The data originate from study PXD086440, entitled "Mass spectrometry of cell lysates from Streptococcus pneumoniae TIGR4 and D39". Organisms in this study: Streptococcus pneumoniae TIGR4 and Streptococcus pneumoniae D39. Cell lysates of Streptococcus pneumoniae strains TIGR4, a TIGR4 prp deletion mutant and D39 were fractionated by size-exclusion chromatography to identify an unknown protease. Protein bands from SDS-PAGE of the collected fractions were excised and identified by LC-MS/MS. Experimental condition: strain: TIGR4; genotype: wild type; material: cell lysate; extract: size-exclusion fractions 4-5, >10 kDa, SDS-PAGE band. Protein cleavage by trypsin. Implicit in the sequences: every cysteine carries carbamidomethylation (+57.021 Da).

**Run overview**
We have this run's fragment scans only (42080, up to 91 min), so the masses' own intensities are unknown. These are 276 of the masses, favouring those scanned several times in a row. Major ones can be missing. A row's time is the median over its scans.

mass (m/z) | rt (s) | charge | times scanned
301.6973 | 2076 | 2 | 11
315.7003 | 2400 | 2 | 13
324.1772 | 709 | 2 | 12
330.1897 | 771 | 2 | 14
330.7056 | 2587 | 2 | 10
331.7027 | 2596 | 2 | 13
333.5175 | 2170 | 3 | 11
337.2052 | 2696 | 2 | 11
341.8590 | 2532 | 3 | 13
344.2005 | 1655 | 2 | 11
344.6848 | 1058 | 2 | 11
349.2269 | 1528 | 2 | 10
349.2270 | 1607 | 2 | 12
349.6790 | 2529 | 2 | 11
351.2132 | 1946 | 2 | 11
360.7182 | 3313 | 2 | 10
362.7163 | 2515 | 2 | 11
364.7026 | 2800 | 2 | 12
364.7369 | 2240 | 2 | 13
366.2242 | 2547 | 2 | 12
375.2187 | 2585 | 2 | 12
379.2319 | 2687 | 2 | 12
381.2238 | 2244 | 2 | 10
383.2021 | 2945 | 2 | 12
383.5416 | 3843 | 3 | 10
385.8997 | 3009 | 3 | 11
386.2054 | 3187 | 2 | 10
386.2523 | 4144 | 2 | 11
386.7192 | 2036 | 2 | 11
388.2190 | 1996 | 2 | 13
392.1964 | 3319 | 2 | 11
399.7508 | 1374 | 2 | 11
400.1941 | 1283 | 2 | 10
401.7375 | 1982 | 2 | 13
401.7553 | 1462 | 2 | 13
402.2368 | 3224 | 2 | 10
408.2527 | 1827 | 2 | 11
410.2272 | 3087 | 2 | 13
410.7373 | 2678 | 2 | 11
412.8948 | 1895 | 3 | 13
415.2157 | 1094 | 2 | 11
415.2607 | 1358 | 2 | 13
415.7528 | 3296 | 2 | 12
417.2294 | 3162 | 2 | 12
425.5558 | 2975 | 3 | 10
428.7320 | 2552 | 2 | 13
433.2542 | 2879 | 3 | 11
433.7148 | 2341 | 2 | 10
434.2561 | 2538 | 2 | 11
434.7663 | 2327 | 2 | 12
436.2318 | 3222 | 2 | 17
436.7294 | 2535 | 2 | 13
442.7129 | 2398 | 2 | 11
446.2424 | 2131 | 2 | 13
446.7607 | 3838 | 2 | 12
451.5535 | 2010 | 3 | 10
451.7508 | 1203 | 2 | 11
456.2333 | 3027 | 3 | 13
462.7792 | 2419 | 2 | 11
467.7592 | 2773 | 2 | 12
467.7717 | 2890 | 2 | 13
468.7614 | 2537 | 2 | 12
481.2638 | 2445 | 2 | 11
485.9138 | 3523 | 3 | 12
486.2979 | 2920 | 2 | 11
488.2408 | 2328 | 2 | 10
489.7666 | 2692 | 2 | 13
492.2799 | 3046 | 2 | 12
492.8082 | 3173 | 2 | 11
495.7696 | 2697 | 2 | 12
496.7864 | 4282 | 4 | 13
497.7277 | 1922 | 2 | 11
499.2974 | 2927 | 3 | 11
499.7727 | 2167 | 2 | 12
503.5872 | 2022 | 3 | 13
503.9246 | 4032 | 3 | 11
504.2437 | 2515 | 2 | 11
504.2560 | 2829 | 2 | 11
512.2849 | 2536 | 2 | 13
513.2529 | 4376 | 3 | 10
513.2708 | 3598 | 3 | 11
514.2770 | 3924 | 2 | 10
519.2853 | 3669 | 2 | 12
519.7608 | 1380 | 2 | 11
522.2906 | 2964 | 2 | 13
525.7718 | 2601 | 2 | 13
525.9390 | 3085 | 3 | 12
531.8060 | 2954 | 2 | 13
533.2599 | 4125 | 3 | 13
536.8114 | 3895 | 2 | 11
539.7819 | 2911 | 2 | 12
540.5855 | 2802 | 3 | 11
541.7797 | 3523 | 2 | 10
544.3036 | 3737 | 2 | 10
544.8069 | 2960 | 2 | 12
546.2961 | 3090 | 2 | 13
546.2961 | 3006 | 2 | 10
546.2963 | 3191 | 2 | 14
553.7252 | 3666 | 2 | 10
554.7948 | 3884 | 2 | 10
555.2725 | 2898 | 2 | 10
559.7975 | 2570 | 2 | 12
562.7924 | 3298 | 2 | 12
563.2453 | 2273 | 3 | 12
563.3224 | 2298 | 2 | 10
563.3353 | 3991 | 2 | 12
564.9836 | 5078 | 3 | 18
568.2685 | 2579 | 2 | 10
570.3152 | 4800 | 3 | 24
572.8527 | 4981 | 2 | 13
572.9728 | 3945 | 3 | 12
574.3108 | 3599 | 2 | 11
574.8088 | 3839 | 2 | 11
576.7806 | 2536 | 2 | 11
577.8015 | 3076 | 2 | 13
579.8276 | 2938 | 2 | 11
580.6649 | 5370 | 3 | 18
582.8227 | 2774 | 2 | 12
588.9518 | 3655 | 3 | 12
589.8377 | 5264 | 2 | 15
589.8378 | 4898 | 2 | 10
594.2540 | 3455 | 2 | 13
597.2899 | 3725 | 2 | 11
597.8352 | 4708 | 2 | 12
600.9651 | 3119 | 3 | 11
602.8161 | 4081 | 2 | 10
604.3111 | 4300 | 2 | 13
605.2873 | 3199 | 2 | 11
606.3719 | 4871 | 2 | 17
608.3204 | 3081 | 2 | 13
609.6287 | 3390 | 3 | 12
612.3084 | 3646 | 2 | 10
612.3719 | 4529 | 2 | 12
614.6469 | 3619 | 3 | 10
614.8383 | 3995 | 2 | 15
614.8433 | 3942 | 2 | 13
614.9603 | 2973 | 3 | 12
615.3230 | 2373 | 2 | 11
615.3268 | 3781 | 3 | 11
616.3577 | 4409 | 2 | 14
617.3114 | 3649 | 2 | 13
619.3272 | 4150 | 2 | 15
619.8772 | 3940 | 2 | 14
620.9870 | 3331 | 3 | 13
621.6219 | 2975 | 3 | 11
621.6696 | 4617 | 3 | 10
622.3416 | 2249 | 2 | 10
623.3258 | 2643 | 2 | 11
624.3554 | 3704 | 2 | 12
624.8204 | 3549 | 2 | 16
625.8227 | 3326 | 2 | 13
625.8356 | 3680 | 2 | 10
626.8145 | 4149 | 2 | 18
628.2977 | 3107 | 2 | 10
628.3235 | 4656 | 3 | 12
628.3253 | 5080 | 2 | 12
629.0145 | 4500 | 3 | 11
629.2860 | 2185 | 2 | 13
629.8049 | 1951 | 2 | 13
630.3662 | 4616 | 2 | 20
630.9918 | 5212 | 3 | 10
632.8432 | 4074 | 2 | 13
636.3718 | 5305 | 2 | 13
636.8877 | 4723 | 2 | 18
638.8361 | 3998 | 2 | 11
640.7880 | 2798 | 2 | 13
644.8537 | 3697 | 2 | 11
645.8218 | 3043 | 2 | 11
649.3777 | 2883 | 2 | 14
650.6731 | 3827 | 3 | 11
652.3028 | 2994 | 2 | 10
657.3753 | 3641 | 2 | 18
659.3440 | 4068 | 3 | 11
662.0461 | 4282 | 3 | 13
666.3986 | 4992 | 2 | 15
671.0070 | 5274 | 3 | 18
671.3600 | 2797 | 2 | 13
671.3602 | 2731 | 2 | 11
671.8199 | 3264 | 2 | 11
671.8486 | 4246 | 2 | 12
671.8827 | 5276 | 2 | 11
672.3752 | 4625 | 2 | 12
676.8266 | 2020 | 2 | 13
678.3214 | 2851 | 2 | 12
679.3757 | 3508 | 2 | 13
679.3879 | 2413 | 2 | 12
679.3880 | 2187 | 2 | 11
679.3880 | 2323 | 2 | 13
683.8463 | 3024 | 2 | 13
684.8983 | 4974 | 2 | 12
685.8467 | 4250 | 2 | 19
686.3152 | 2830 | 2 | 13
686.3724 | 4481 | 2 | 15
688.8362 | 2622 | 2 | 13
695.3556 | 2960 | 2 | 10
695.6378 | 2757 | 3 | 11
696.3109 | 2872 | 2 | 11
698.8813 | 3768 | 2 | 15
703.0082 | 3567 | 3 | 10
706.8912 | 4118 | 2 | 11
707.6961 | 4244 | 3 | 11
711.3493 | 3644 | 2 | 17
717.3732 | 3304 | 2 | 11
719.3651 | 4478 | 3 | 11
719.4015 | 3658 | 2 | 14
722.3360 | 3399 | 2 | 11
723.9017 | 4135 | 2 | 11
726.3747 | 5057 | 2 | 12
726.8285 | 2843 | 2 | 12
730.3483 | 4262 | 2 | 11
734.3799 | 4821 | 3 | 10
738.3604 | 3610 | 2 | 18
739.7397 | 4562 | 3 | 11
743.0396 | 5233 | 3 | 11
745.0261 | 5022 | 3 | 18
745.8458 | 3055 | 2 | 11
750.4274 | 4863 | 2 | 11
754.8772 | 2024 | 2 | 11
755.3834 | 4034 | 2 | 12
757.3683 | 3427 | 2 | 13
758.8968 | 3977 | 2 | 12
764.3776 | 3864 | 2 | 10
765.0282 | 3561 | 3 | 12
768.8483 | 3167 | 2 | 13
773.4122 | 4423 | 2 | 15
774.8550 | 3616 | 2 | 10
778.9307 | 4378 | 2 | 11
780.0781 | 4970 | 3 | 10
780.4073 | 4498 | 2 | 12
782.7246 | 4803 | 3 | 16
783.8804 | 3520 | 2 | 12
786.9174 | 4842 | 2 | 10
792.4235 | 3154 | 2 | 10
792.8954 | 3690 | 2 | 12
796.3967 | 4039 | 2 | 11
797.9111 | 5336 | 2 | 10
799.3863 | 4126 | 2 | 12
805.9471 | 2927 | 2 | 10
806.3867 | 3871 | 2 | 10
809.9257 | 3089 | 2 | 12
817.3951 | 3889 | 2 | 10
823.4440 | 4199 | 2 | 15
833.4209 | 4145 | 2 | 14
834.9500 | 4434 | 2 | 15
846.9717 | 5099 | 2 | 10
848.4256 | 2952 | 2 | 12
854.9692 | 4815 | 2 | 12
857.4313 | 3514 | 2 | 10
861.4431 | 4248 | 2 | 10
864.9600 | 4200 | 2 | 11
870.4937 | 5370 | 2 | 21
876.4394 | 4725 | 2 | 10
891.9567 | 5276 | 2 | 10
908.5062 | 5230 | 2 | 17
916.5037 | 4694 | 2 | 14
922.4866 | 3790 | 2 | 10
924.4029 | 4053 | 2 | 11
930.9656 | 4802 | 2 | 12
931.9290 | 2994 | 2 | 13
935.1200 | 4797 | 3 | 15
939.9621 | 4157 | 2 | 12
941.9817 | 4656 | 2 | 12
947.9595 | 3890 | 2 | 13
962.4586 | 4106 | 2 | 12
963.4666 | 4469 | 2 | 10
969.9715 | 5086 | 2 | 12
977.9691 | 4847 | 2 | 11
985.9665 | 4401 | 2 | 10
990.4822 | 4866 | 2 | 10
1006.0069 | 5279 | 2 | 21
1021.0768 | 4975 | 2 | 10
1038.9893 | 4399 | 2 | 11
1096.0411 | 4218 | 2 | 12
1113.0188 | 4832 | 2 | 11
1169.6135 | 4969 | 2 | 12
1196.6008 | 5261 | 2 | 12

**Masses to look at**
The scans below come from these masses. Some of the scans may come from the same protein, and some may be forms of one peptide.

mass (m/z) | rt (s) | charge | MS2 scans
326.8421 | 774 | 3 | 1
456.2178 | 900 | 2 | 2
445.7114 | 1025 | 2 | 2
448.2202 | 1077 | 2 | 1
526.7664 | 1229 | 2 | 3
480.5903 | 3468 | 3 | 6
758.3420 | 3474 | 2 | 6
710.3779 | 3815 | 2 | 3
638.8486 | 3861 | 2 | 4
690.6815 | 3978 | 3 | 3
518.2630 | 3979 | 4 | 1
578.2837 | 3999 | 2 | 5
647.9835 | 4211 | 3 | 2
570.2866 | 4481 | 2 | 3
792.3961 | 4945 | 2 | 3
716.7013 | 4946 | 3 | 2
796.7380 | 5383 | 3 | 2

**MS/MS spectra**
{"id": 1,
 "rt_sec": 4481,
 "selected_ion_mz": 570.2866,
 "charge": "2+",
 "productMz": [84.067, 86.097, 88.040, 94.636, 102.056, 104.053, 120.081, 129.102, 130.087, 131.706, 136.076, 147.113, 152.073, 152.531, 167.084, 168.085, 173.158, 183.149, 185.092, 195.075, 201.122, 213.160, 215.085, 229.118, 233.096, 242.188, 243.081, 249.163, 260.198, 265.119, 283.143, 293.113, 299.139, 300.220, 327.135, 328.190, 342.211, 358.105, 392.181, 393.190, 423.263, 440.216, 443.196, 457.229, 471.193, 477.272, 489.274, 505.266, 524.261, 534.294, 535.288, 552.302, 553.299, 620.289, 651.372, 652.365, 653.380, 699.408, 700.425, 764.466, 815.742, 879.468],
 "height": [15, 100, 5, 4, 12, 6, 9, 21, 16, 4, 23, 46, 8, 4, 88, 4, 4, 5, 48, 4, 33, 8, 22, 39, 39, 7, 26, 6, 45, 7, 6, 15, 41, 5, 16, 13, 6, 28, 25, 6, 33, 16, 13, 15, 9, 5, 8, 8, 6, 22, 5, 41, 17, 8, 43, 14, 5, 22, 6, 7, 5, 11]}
Fragment matches: y1 at 147.113, y2 at 260.198, y3 at 423.263, y4 at 552.302, y5 at 651.372, y6 at 764.466, y7 at 879.468, y1-18 at 129.102, y1-17 at 130.087, y2-18 at 242.188, y4-18 at 534.294, b2-18 at 243.081, b3-18 at 358.105, b4-18 at 471.193, a1 at 102.056, a2 at 233.096, DL-28 internal at 201.122, LV internal at 213.160, DL internal at 229.118, EY-28 internal at 265.119, EY internal at 293.113, VEY internal at 392.181, DLVE internal at 457.229, LVEY internal at 505.266, Imm-L/I at 86.097, Imm-D at 88.040, Imm-M at 104.053, Imm-Y at 136.076
Interpretation: EMDLVEYLK
P(correct): 0.99
From: Isoleucine--tRNA ligase (ileS, Q04JB0)

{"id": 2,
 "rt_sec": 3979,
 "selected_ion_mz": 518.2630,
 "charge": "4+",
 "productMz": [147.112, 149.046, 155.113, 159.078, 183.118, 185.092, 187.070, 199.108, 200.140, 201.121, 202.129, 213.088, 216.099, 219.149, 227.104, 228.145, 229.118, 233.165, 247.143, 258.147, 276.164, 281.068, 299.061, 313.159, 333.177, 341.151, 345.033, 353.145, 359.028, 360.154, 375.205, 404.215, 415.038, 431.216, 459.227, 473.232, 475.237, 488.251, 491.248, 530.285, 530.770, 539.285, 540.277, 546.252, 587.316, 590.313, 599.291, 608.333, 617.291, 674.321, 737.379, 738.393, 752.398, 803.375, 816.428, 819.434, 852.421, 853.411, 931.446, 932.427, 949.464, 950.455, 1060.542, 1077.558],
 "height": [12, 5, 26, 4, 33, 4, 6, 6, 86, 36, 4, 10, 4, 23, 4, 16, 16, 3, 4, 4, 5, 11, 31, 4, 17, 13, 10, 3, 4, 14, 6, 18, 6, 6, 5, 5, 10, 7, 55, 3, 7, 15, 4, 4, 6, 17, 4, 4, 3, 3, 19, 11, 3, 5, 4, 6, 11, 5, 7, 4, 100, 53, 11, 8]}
Fragment matches: y1 at 147.112, y4(2+) at 276.164, y5 at 608.333, y7 at 819.434, y10 at 1060.542, y10(2+) at 530.770, b2 at 229.118, b12-18(2+) at 617.291, a2 at 201.121
Interpretation: DLLPEGFTHPGSPNGEFKK
P(correct): 0.90
From: Isoleucine--tRNA ligase (ileS, Q04JB0)
Further peaks fit a co-eluting peptide: NLFVKPDFVSAGEK [z=3] - y3 at 333.177, y4 at 404.215, y5 at 491.248, y6 at 590.313, y7 at 737.379, y9 at 949.464, y10 at 1077.558

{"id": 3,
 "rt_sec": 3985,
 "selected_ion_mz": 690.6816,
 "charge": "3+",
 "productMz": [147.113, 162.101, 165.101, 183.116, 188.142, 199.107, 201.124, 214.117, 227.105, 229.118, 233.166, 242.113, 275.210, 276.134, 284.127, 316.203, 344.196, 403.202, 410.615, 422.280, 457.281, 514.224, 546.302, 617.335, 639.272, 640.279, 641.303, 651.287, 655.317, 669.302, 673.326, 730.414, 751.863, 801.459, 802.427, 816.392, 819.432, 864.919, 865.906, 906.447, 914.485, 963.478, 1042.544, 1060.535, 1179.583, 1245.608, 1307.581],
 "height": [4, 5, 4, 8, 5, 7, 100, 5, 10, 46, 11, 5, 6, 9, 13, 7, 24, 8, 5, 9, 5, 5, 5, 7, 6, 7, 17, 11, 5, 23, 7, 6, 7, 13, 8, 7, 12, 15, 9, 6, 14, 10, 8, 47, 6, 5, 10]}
Same neutral mass as scan 2, in a different charge state and at about the same time. Shared peaks include that scan's b2, y1, y7 and y10.
Fragment matches: y1 at 147.113, y2 at 275.210, y3 at 422.280, y7 at 819.432, y9 at 963.478, y10 at 1060.535, y14(2+) at 751.863, y15(2+) at 816.392, y16(2+) at 864.919, b2 at 229.118, y10-18 at 1042.544, y11-18 at 1179.583, y12-17(2+) at 641.303, a2 at 201.124, PGS internal at 242.113, PEGFTH internal at 669.302, PNGEFK internal at 673.326
Interpretation: DLLPEGFTHPGSPNGEFKK
P(correct): 0.99
From: Isoleucine--tRNA ligase (ileS, Q04JB0)
Further peaks fit a co-eluting peptide: DTSYIALASNAVR [z=2] - y5 at 546.302, y6 at 617.335, y7 at 730.414, y8 at 801.459

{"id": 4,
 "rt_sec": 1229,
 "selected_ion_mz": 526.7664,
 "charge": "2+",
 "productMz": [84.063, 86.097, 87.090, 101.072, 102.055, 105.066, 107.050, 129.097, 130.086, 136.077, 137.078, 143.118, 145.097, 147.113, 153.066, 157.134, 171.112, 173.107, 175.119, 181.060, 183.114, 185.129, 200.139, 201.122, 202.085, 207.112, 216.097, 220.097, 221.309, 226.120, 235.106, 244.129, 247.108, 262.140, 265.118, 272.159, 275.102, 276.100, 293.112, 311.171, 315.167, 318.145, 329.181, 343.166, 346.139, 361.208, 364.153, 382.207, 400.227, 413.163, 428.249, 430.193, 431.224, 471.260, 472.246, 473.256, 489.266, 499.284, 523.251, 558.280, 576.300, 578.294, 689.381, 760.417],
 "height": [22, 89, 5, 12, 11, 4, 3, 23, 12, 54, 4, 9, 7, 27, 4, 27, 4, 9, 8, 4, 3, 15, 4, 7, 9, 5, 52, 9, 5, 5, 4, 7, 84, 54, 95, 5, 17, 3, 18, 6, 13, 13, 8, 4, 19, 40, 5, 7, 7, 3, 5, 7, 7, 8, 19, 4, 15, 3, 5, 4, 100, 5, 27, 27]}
Fragment matches: y1 at 147.113, y2 at 262.140, y3 at 361.208, y4 at 489.266, y5 at 576.300, y6 at 689.381, y7 at 760.417, b2 at 293.112, b3 at 364.153, y1-17 at 130.086, y2-18 at 244.129, y4-18 at 471.260, y4-17 at 472.246, b2-18 at 275.102, b3-18 at 346.139, a1 at 102.055, a2 at 265.118, AL-28 internal at 157.134, LS-18 internal at 183.114, AL internal at 185.129, LS internal at 201.122, YA-28 internal at 207.112, SQ internal at 216.097, YA internal at 235.106, ALS internal at 272.159, LSQ-18 internal at 311.171, SQV internal at 315.167, LSQ internal at 329.181, LSQV internal at 428.249, SQVD internal at 430.193, Imm-L/I at 86.097, Imm-Q at 101.072, Imm-Y at 136.077
Interpretation: EYALSQVDK
P(correct): 0.99
From: Isoleucine--tRNA ligase (ileS, Q04JB0)

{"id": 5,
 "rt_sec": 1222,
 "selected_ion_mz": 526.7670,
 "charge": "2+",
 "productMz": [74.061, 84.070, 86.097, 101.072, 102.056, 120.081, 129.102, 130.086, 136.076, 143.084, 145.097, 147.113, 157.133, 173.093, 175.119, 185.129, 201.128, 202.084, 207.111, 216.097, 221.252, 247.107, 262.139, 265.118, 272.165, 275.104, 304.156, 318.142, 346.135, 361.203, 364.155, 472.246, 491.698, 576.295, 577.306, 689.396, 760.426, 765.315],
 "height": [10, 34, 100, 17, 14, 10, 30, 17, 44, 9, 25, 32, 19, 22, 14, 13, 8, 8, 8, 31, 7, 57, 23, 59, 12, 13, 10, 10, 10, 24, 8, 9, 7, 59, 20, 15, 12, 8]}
Same precursor as scan 4 and at about the same time. Recurring here: scan 4's b3, y1, y2, y3, y5, y6 and y7.
Fragment matches: y1 at 147.113, y2 at 262.139, y3 at 361.203, y5 at 576.295, y6 at 689.396, y7 at 760.426, b3 at 364.155, y1-18 at 129.102, y1-17 at 130.086, y4-17 at 472.246, b2-18 at 275.104, b3-18 at 346.135, a1 at 102.056, a2 at 265.118, AL-28 internal at 157.133, AL internal at 185.129, SQ internal at 216.097, Imm-L/I at 86.097, Imm-Q at 101.072, Imm-Y at 136.076
Interpretation: EYALSQVDK
P(correct): 0.99
From: Isoleucine--tRNA ligase (ileS, Q04JB0)

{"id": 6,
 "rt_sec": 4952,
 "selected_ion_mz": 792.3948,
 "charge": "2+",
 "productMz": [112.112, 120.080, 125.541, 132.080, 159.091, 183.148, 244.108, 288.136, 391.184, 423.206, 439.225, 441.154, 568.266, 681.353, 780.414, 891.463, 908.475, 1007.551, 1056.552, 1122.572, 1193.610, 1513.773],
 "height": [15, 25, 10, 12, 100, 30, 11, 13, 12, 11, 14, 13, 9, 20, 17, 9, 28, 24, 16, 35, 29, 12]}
Fragment matches: y3 at 439.225, y4 at 568.266, y5 at 681.353, y6 at 780.414, y7 at 908.475, y8 at 1007.551, y9 at 1122.572, y10 at 1193.610, b3 at 391.184, y7-17 at 891.463, GW internal at 244.108, Imm-F at 120.080, Imm-W at 159.091
Interpretation: FGWADVQVLETYR
P(correct): 0.99
From: Isoleucine--tRNA ligase (ileS, Q04JB0)

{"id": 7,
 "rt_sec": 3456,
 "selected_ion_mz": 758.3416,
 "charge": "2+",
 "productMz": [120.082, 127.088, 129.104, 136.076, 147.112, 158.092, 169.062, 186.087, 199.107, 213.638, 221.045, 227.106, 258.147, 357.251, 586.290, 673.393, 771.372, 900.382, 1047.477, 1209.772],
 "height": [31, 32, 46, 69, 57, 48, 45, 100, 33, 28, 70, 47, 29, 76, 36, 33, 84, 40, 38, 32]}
Fragment matches: y1 at 147.112, y4 at 586.290, y6 at 771.372, y8 at 1047.477, b2 at 186.087, y1-18 at 129.104, y2-18 at 258.147, b2-17 at 169.062, a2 at 158.092, Imm-F at 120.082, Imm-Y at 136.076
Interpretation: NAGPEFEGQFYEK
P(correct): 0.90
From: Isoleucine--tRNA ligase (ileS, Q04JB0)

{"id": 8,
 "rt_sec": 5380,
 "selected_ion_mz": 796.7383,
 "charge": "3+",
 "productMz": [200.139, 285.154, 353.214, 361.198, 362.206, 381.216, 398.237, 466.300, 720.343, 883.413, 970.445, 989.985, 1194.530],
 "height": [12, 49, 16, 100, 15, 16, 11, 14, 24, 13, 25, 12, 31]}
Fragment matches: y2 at 361.198, y5 at 720.343, y6 at 883.413, y7 at 970.445, y9 at 1194.530, b3 at 285.154, b4 at 398.237, b4-17 at 381.216
Interpretation: LGNLLLAQEEISHSYPFDWR
P(correct): 0.90
From: Isoleucine--tRNA ligase (ileS, Q04JB0)

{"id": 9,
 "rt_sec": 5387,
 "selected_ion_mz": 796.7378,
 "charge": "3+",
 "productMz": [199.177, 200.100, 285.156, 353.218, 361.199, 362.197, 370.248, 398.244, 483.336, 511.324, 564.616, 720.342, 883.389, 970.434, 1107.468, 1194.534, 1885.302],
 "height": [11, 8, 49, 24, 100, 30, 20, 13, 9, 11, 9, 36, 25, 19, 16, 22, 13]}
Same precursor as scan 8 and at about the same time. Shared peaks include scan 8's b3, b4, y2, y5, y7 and y9.
Fragment matches: y2 at 361.199, y5 at 720.342, y7 at 970.434, y9 at 1194.534, b3 at 285.156, b4 at 398.244, b5 at 511.324, a4 at 370.248
Interpretation: LGNLLLAQEEISHSYPFDWR
P(correct): 0.90
From: Isoleucine--tRNA ligase (ileS, Q04JB0)

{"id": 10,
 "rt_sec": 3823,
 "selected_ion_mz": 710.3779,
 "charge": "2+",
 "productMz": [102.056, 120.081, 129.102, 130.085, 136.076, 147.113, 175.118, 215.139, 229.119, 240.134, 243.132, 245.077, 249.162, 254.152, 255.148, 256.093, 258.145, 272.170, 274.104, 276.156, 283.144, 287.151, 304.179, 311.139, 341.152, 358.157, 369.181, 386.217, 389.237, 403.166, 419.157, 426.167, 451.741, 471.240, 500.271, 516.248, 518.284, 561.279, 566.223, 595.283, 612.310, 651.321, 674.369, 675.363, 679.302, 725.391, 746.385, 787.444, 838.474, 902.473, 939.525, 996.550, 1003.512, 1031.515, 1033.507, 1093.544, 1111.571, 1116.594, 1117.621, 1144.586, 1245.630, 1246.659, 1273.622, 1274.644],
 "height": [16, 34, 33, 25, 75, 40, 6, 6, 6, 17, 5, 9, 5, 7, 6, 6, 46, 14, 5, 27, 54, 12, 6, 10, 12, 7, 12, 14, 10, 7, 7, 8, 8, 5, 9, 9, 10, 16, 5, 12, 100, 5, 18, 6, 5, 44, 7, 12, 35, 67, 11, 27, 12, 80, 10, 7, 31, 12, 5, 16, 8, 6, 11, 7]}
Fragment matches: y1 at 147.113, y2 at 276.156, y3 at 389.237, y4 at 518.284, y6 at 746.385, y9 at 1116.594, b2 at 304.179, b4 at 561.279, b5 at 674.369, b6 at 787.444, b7 at 902.473, b7(2+) at 451.741, b8 at 1031.515, b9 at 1144.586, b10 at 1273.622, y1-18 at 129.102, y1-17 at 130.085, y2-18 at 258.145, y4-18 at 500.271, b2-17 at 287.151, EI-28 internal at 215.139, LD internal at 229.119, EI internal at 243.132, DE internal at 245.077, Imm-E at 102.056, Imm-F at 120.081
Interpretation: FRQEILDEIEK
P(correct): 0.99
From: Isoleucine--tRNA ligase (ileS, Q04JB0)
Further peaks fit a co-eluting peptide: YFDGTIIPENPR [z=2] - y1 at 175.118, y2 at 272.170, b2 at 311.139, y3 at 386.217, b3 at 426.167, y5 at 612.310, y6 at 725.391, y7 at 838.474, y8 at 939.525, y9 at 996.550, y10 at 1111.571

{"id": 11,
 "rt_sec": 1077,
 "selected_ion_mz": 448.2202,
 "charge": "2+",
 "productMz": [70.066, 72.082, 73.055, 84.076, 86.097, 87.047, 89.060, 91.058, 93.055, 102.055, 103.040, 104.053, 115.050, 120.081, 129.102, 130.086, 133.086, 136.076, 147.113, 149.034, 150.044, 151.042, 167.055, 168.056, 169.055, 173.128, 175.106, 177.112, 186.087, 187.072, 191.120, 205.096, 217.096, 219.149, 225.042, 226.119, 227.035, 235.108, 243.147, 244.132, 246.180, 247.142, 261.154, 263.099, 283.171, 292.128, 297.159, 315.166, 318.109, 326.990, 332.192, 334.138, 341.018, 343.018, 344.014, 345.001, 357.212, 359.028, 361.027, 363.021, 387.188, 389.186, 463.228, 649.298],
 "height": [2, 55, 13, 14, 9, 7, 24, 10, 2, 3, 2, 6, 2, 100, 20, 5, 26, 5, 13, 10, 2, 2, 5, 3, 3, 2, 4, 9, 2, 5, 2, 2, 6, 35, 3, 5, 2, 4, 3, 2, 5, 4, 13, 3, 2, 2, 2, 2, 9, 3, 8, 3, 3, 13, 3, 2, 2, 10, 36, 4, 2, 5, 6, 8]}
Fragment matches: y1 at 147.113, y2 at 261.154, y3 at 332.192, y4 at 463.228, y6 at 649.298, b2 at 247.142, y1-18 at 129.102, y1-17 at 130.086, y2-17 at 244.132, y3-17 at 315.166, a2 at 219.149, AN internal at 186.087, GE internal at 187.072, FG internal at 205.096, GEM internal at 318.109, FGE internal at 334.138, Imm-V at 72.082, Imm-E at 102.055, Imm-M at 104.053, Imm-F at 120.081
Interpretation: VFGEMANK
P(correct): 0.99
From: Isoleucine--tRNA ligase (ileS, Q04JB0)

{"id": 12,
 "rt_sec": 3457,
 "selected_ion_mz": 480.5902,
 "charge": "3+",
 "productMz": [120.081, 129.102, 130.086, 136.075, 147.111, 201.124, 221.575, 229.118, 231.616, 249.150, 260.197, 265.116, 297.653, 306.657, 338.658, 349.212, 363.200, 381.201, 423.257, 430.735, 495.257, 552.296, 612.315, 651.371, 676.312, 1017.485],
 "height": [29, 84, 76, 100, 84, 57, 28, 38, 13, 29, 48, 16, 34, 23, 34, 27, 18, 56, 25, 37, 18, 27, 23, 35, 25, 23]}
Against scan 1, this peptide measures about 300.19 Da heavier. The peaks in common include that scan's y1, y2, y3, y4 and y5.
Fragment matches: y1 at 147.111, y2 at 260.197, y3 at 423.257, y4 at 552.296, y5 at 651.371, b5 at 676.312, b5(2+) at 338.658, b8 at 1017.485, y1-18 at 129.102, y1-17 at 130.086, DL-28 internal at 201.124, DL internal at 229.118, Imm-Y at 136.075
Interpretation: RKEM[Oxidation]DLVEYLK
P(correct): 0.99
From: Isoleucine--tRNA ligase (ileS, Q04JB0)

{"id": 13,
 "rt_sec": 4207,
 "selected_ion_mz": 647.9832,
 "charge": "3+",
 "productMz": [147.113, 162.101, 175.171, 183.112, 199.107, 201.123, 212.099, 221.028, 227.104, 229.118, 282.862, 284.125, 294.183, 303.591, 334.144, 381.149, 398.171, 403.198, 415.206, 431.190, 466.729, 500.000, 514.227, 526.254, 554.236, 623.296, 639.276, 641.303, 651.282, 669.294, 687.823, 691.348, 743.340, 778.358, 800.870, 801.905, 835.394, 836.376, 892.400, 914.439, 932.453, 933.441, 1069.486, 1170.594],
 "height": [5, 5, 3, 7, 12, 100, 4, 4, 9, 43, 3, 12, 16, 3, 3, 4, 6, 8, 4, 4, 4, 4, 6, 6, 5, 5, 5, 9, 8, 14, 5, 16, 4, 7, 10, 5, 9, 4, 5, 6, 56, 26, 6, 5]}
Relative to scan 2, the neutral mass is about 128.10 Da lighter. The peaks in common include scan 2's b2 and y1. Shifted by that mass, divided by the ion's charge: that scan's y7 to 691.348 (y6 here), y10 to 932.453 (y9 here), y10(2+) to 466.729 (y9(2+) here).
Fragment matches: y1 at 147.113, y2 at 294.183, y6 at 691.348, y7 at 778.358, y8 at 835.394, y9 at 932.453, y9(2+) at 466.729, y10 at 1069.486, y13(2+) at 687.823, y15(2+) at 800.870, b2 at 229.118, y9-18 at 914.439, y10-18(2+) at 526.254, y14-18(2+) at 743.340, a2 at 201.123, PE-28 internal at 199.107, PE internal at 227.104, PEG internal at 284.125, PEGF internal at 431.190, PEGFTH internal at 669.294
Interpretation: DLLPEGFTHPGSPNGEFK
P(correct): 0.99
From: Isoleucine--tRNA ligase (ileS, Q04JB0)

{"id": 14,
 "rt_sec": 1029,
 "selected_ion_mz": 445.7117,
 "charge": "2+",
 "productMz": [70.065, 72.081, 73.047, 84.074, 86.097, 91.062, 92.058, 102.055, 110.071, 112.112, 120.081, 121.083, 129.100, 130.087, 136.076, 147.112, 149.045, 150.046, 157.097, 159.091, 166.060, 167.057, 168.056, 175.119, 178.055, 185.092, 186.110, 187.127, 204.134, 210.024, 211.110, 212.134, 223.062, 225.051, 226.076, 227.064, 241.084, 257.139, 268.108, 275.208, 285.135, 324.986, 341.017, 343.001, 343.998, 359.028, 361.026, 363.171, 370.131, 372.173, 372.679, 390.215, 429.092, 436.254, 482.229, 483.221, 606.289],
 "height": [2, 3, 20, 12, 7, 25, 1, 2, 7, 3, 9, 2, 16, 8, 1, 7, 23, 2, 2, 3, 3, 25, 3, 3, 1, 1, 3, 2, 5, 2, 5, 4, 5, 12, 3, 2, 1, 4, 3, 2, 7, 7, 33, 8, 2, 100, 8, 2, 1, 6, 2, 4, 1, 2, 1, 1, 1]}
Fragment matches: y1 at 147.112, y2 at 204.134, y3 at 390.215, y5 at 606.289, b2 at 285.135, y1-17 at 130.087, y6-18(2+) at 363.171, a2 at 257.139, Imm-E at 102.055, Imm-H at 110.071, Imm-F at 120.081, Imm-W at 159.091, Imm-F+i at 121.083
Interpretation: FHSEWGK
P(correct): 0.90
From: Isoleucine--tRNA ligase (ileS, Q04JB0)

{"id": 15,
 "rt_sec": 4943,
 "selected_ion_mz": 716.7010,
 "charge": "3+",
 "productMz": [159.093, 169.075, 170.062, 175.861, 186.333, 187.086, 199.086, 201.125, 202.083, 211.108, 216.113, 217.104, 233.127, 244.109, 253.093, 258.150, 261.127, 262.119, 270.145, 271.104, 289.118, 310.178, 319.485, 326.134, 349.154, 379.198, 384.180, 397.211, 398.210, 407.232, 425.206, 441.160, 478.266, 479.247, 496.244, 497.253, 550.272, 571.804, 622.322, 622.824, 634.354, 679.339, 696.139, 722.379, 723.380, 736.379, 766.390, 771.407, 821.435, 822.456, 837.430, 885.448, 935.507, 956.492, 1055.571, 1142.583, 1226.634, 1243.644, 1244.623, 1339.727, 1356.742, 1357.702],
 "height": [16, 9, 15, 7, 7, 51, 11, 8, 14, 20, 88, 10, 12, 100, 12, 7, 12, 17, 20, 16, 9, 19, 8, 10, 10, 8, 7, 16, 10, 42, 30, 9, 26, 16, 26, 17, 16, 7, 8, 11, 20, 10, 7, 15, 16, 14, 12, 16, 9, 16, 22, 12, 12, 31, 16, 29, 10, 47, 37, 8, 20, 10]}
Fragment matches: y2 at 310.178, y3 at 407.232, y4 at 478.266, y6 at 634.354, y7 at 771.407, y8 at 885.448, y9 at 956.492, y10 at 1055.571, y11 at 1142.583, y11(2+) at 571.804, y12 at 1243.644, y12(2+) at 622.322, y13 at 1356.742, y16(2+) at 822.456, b2 at 244.109, y12-17 at 1226.634, a2 at 216.113, SL internal at 201.125, NS internal at 202.083, FN internal at 262.119, FNS internal at 349.154, Imm-W at 159.093, y12(2+)+i at 622.824
Interpretation: GWFNSSLITSVANHGVAPYK
P(correct): 0.99
From: Isoleucine--tRNA ligase (ileS, Q04JB0)

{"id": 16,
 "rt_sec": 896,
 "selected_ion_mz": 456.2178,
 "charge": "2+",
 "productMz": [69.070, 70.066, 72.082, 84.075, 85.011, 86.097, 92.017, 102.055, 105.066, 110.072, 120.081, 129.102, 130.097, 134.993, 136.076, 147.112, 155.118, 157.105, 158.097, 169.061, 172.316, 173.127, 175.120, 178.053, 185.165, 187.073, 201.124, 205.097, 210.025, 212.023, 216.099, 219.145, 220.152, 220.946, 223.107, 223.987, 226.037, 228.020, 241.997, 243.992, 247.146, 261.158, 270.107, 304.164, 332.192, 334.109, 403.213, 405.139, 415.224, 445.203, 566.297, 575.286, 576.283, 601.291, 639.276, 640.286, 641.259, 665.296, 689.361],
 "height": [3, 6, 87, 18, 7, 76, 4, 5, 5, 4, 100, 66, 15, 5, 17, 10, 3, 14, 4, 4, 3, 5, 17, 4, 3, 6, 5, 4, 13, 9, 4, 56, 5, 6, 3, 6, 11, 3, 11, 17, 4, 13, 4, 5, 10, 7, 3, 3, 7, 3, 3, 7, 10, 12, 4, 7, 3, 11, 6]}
Compared with scan 11, the neutral mass is about 16.00 Da heavier. Recurring here: scan 11's b2, y1, y2 and y3. Moved by the same mass: scan 11's y6 to 665.296.
Fragment matches: y1 at 147.112, y2 at 261.158, y3 at 332.192, y6 at 665.296, b2 at 247.146, b3 at 304.164, y1-18 at 129.102, y6-64 at 601.291, a2 at 219.145, GEM[Oxidation] internal at 334.109, Imm-V at 72.082, Imm-E at 102.055, Imm-F at 120.081
Interpretation: VFGEM[Oxidation]ANK
P(correct): 0.98
From: Isoleucine--tRNA ligase (ileS, Q04JB0)

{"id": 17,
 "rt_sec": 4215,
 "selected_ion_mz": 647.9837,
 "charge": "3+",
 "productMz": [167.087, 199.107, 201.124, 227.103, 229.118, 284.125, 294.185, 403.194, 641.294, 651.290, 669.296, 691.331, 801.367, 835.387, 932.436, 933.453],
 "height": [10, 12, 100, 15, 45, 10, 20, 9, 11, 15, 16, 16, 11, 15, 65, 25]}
Same precursor as scan 13 and at about the same time. Shared peaks include scan 13's b2, y2, y6, y8 and y9.
Fragment matches: y2 at 294.185, y6 at 691.331, y8 at 835.387, y9 at 932.436, b2 at 229.118, a2 at 201.124, PEGFTH internal at 669.296
Interpretation: DLLPEGFTHPGSPNGEFK
P(correct): 0.90
From: Isoleucine--tRNA ligase (ileS, Q04JB0)

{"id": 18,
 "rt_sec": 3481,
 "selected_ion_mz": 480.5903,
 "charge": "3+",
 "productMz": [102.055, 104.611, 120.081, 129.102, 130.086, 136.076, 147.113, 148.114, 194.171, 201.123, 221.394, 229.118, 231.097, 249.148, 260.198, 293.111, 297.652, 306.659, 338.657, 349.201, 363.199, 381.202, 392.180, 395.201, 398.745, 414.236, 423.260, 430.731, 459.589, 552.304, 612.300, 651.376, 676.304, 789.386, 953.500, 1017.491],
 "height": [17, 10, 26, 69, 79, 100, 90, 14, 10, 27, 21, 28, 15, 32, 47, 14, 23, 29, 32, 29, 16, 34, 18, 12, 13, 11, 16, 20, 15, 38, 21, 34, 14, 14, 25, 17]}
Same precursor as scan 12 and at about the same time. The peaks in common include scan 12's b5, b5(2+), b8, y1, y2, y3, y4 and y5.
Fragment matches: y1 at 147.113, y2 at 260.198, y3 at 423.260, y4 at 552.304, y5 at 651.376, b5 at 676.304, b5(2+) at 338.657, b6 at 789.386, b6(2+) at 395.201, b8 at 1017.491, y1-18 at 129.102, y1-17 at 130.086, b8-64 at 953.500, DL-28 internal at 201.123, DL internal at 229.118, EY internal at 293.111, VEY internal at 392.180, Imm-E at 102.055, Imm-Y at 136.076
Interpretation: RKEM[Oxidation]DLVEYLK
P(correct): 0.99
From: Isoleucine--tRNA ligase (ileS, Q04JB0)

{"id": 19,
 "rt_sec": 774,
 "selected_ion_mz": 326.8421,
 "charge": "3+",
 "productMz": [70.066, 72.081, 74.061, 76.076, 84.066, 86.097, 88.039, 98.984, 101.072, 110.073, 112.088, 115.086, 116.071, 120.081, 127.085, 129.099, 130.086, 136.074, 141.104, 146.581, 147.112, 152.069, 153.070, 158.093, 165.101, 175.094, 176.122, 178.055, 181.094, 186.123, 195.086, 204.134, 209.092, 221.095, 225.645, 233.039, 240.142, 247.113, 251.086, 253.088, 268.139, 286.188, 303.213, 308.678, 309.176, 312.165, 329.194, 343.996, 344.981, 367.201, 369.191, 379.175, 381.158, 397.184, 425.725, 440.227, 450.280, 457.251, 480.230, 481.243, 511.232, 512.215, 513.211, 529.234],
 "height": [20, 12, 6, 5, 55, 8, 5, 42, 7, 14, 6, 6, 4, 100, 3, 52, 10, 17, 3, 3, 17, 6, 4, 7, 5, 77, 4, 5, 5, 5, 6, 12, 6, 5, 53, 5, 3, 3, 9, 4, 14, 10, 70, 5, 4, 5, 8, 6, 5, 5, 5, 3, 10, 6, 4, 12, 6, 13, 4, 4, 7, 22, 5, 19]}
Fragment matches: y2 at 303.213, y3 at 450.280, y3(2+) at 225.645, y6(2+) at 425.725, b4 at 529.234, y1-17 at 158.093, y2-17 at 286.188, b2-17 at 268.139, b3-17 at 397.184, b4-18 at 511.232, b4-17 at 512.215, a1 at 101.072, Imm-D at 88.039, Imm-R-17 at 112.088, Imm-F at 120.081
Interpretation: QREDFKR
P(correct): 0.80
From: Isoleucine--tRNA ligase (ileS, Q04JB0), if the peptide is right

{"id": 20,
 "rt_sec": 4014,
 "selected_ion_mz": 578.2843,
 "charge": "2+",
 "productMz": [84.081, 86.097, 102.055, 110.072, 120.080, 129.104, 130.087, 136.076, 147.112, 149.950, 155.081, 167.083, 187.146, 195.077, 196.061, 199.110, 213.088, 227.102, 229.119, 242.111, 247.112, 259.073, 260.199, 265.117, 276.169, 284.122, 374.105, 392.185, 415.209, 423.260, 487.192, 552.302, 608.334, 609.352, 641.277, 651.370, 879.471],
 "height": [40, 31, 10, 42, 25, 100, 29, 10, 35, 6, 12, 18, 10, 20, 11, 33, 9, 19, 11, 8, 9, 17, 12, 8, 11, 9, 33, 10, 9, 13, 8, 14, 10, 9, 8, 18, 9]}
Relative to scan 1, the neutral mass is about 16.00 Da heavier. Recurring here: that scan's y1, y2, y3, y4, y5 and y7.
Fragment matches: y1 at 147.112, y2 at 260.199, y3 at 423.260, y4 at 552.302, y5 at 651.370, y7 at 879.471, y1-17 at 130.087, b2-64 at 213.088, b2-18 at 259.073, b3-18 at 374.105, b4-18 at 487.192, a1 at 102.055, Imm-K-17 at 84.081, Imm-L/I at 86.097, Imm-Y at 136.076
Interpretation: EM[Oxidation]DLVEYLK
P(correct): 0.99
From: Isoleucine--tRNA ligase (ileS, Q04JB0)

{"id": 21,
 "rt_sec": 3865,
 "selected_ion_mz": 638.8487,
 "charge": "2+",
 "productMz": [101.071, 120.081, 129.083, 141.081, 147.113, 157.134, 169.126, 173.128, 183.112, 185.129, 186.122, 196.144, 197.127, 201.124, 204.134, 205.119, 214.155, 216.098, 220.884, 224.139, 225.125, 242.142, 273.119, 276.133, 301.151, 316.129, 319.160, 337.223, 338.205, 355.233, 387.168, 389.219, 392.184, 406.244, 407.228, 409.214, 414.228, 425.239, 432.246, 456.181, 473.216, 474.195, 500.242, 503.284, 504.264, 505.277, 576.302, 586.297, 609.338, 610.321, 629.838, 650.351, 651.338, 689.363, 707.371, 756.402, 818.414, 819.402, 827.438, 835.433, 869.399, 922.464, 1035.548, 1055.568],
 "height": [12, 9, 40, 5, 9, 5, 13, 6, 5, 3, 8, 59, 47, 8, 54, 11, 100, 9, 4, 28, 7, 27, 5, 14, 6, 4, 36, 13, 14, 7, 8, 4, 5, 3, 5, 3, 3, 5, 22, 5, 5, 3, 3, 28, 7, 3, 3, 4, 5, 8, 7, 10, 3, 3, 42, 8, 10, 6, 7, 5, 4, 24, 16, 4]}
Fragment matches: y1 at 147.113, y2 at 204.134, y3 at 319.160, y4 at 432.246, y5 at 503.284, y6 at 650.351, y7 at 707.371, y8 at 835.433, y9 at 922.464, y10 at 1035.548, b3 at 355.233, y2-18 at 186.122, y3-18 at 301.151, y7-18 at 689.363, y8-17 at 818.414, y8-18(2+) at 409.214, b2-18 at 224.139, b2-17 at 225.125, b3-18 at 337.223, b3-17 at 338.205, b4-17 at 425.239, b6-18 at 609.338, b6-17 at 610.321, b7-18 at 756.402, b8-18 at 827.438, a1 at 101.071, a2 at 214.155, prec-18(2+) at 629.838, AL-28 internal at 157.134, LS-28 internal at 173.128, LS-18 internal at 183.112, AL internal at 185.129, LS internal at 201.124, SQ internal at 216.098, SQG internal at 273.119, GFA internal at 276.133, GFAL internal at 389.219, Imm-F at 120.081
Interpretation: QILSQGFALDGK
P(correct): 0.99
From: Isoleucine--tRNA ligase (ileS, Q04JB0)

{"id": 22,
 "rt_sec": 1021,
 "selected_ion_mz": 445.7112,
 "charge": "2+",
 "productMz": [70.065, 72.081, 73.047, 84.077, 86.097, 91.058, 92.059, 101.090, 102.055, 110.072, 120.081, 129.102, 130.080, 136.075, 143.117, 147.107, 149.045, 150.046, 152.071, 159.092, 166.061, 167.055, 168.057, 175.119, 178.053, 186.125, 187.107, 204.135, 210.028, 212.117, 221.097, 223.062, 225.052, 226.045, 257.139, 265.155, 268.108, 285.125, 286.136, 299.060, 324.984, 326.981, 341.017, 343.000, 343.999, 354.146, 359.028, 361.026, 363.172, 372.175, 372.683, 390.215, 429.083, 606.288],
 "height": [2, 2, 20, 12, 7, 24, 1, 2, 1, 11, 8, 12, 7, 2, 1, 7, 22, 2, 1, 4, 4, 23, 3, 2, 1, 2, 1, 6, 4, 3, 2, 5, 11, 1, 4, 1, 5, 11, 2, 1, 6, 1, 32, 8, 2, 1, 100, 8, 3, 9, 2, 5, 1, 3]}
Same precursor as scan 14 and at about the same time. The peaks in common include scan 14's y2, y3 and y5.
Fragment matches: y2 at 204.135, y3 at 390.215, y5 at 606.288, y6(2+) at 372.175, y1-18 at 129.102, y2-18 at 186.125, y2-17 at 187.107, y6-18(2+) at 363.172, a2 at 257.139, Imm-E at 102.055, Imm-H at 110.072, Imm-F at 120.081, Imm-W at 159.092
Interpretation: FHSEWGK
P(correct): 0.90
From: Isoleucine--tRNA ligase (ileS, Q04JB0)

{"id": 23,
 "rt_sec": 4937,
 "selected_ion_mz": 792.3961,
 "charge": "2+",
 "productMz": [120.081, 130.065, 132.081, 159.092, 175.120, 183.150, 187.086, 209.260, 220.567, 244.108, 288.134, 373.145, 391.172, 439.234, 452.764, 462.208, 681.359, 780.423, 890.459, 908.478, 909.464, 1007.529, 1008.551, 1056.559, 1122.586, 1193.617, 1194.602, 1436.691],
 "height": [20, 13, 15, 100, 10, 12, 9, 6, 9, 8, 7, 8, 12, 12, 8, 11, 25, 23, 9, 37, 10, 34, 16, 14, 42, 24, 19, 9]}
The same precursor as scan 6 and at about the same time. Recurring here: scan 6's y3, y5, y6, y7, y9 and y10.
Fragment matches: y1 at 175.120, y3 at 439.234, y5 at 681.359, y6 at 780.423, y7 at 908.478, y9 at 1122.586, y10 at 1193.617, y12 at 1436.691, b3 at 391.172, b4 at 462.208, y7-18 at 890.459, b2-18 at 187.086, GW internal at 244.108, Imm-F at 120.081, Imm-W at 159.092
Interpretation: FGWADVQVLETYR
P(correct): 0.99
From: Isoleucine--tRNA ligase (ileS, Q04JB0)

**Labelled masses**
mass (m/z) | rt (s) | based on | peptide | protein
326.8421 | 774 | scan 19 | QREDFKR (uncertain) | ileS, if the peptide is right
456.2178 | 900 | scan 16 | VFGEM[Oxidation]ANK | ileS
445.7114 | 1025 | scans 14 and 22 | FHSEWGK | ileS
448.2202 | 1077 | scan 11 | VFGEMANK | ileS
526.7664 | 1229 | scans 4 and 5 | EYALSQVDK | ileS
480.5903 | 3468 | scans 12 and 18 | RKEM[Oxidation]DLVEYLK | ileS
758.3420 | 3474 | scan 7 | NAGPEFEGQFYEK | ileS
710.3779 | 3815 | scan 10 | FRQEILDEIEK | ileS
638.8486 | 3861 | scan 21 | QILSQGFALDGK | ileS
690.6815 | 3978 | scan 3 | DLLPEGFTHPGSPNGEFKK | ileS
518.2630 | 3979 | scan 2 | DLLPEGFTHPGSPNGEFKK | ileS
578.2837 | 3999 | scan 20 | EM[Oxidation]DLVEYLK | ileS
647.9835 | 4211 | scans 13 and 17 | DLLPEGFTHPGSPNGEFK | ileS
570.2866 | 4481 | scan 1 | EMDLVEYLK | ileS
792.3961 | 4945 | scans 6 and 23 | FGWADVQVLETYR | ileS
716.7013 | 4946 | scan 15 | GWFNSSLITSVANHGVAPYK | ileS
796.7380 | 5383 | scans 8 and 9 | LGNLLLAQEEISHSYPFDWR | ileS

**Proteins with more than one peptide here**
- Scans 1, 2, 3, 4, 5, 6, 7, 8, 9, 10, 11, 12, 13, 14, 15, 16, 17, 18, 20, 21, 22 and 23: 13 peptides of Isoleucine--tRNA ligase (ileS, Q04JB0). These scans cover residues 112-122, 126-134, 166-173, 277-289, 359-371, 380-399, 419-429, 432-438, 502-520 and 561-592 of its 930 residues. Scan 19 may belong here too.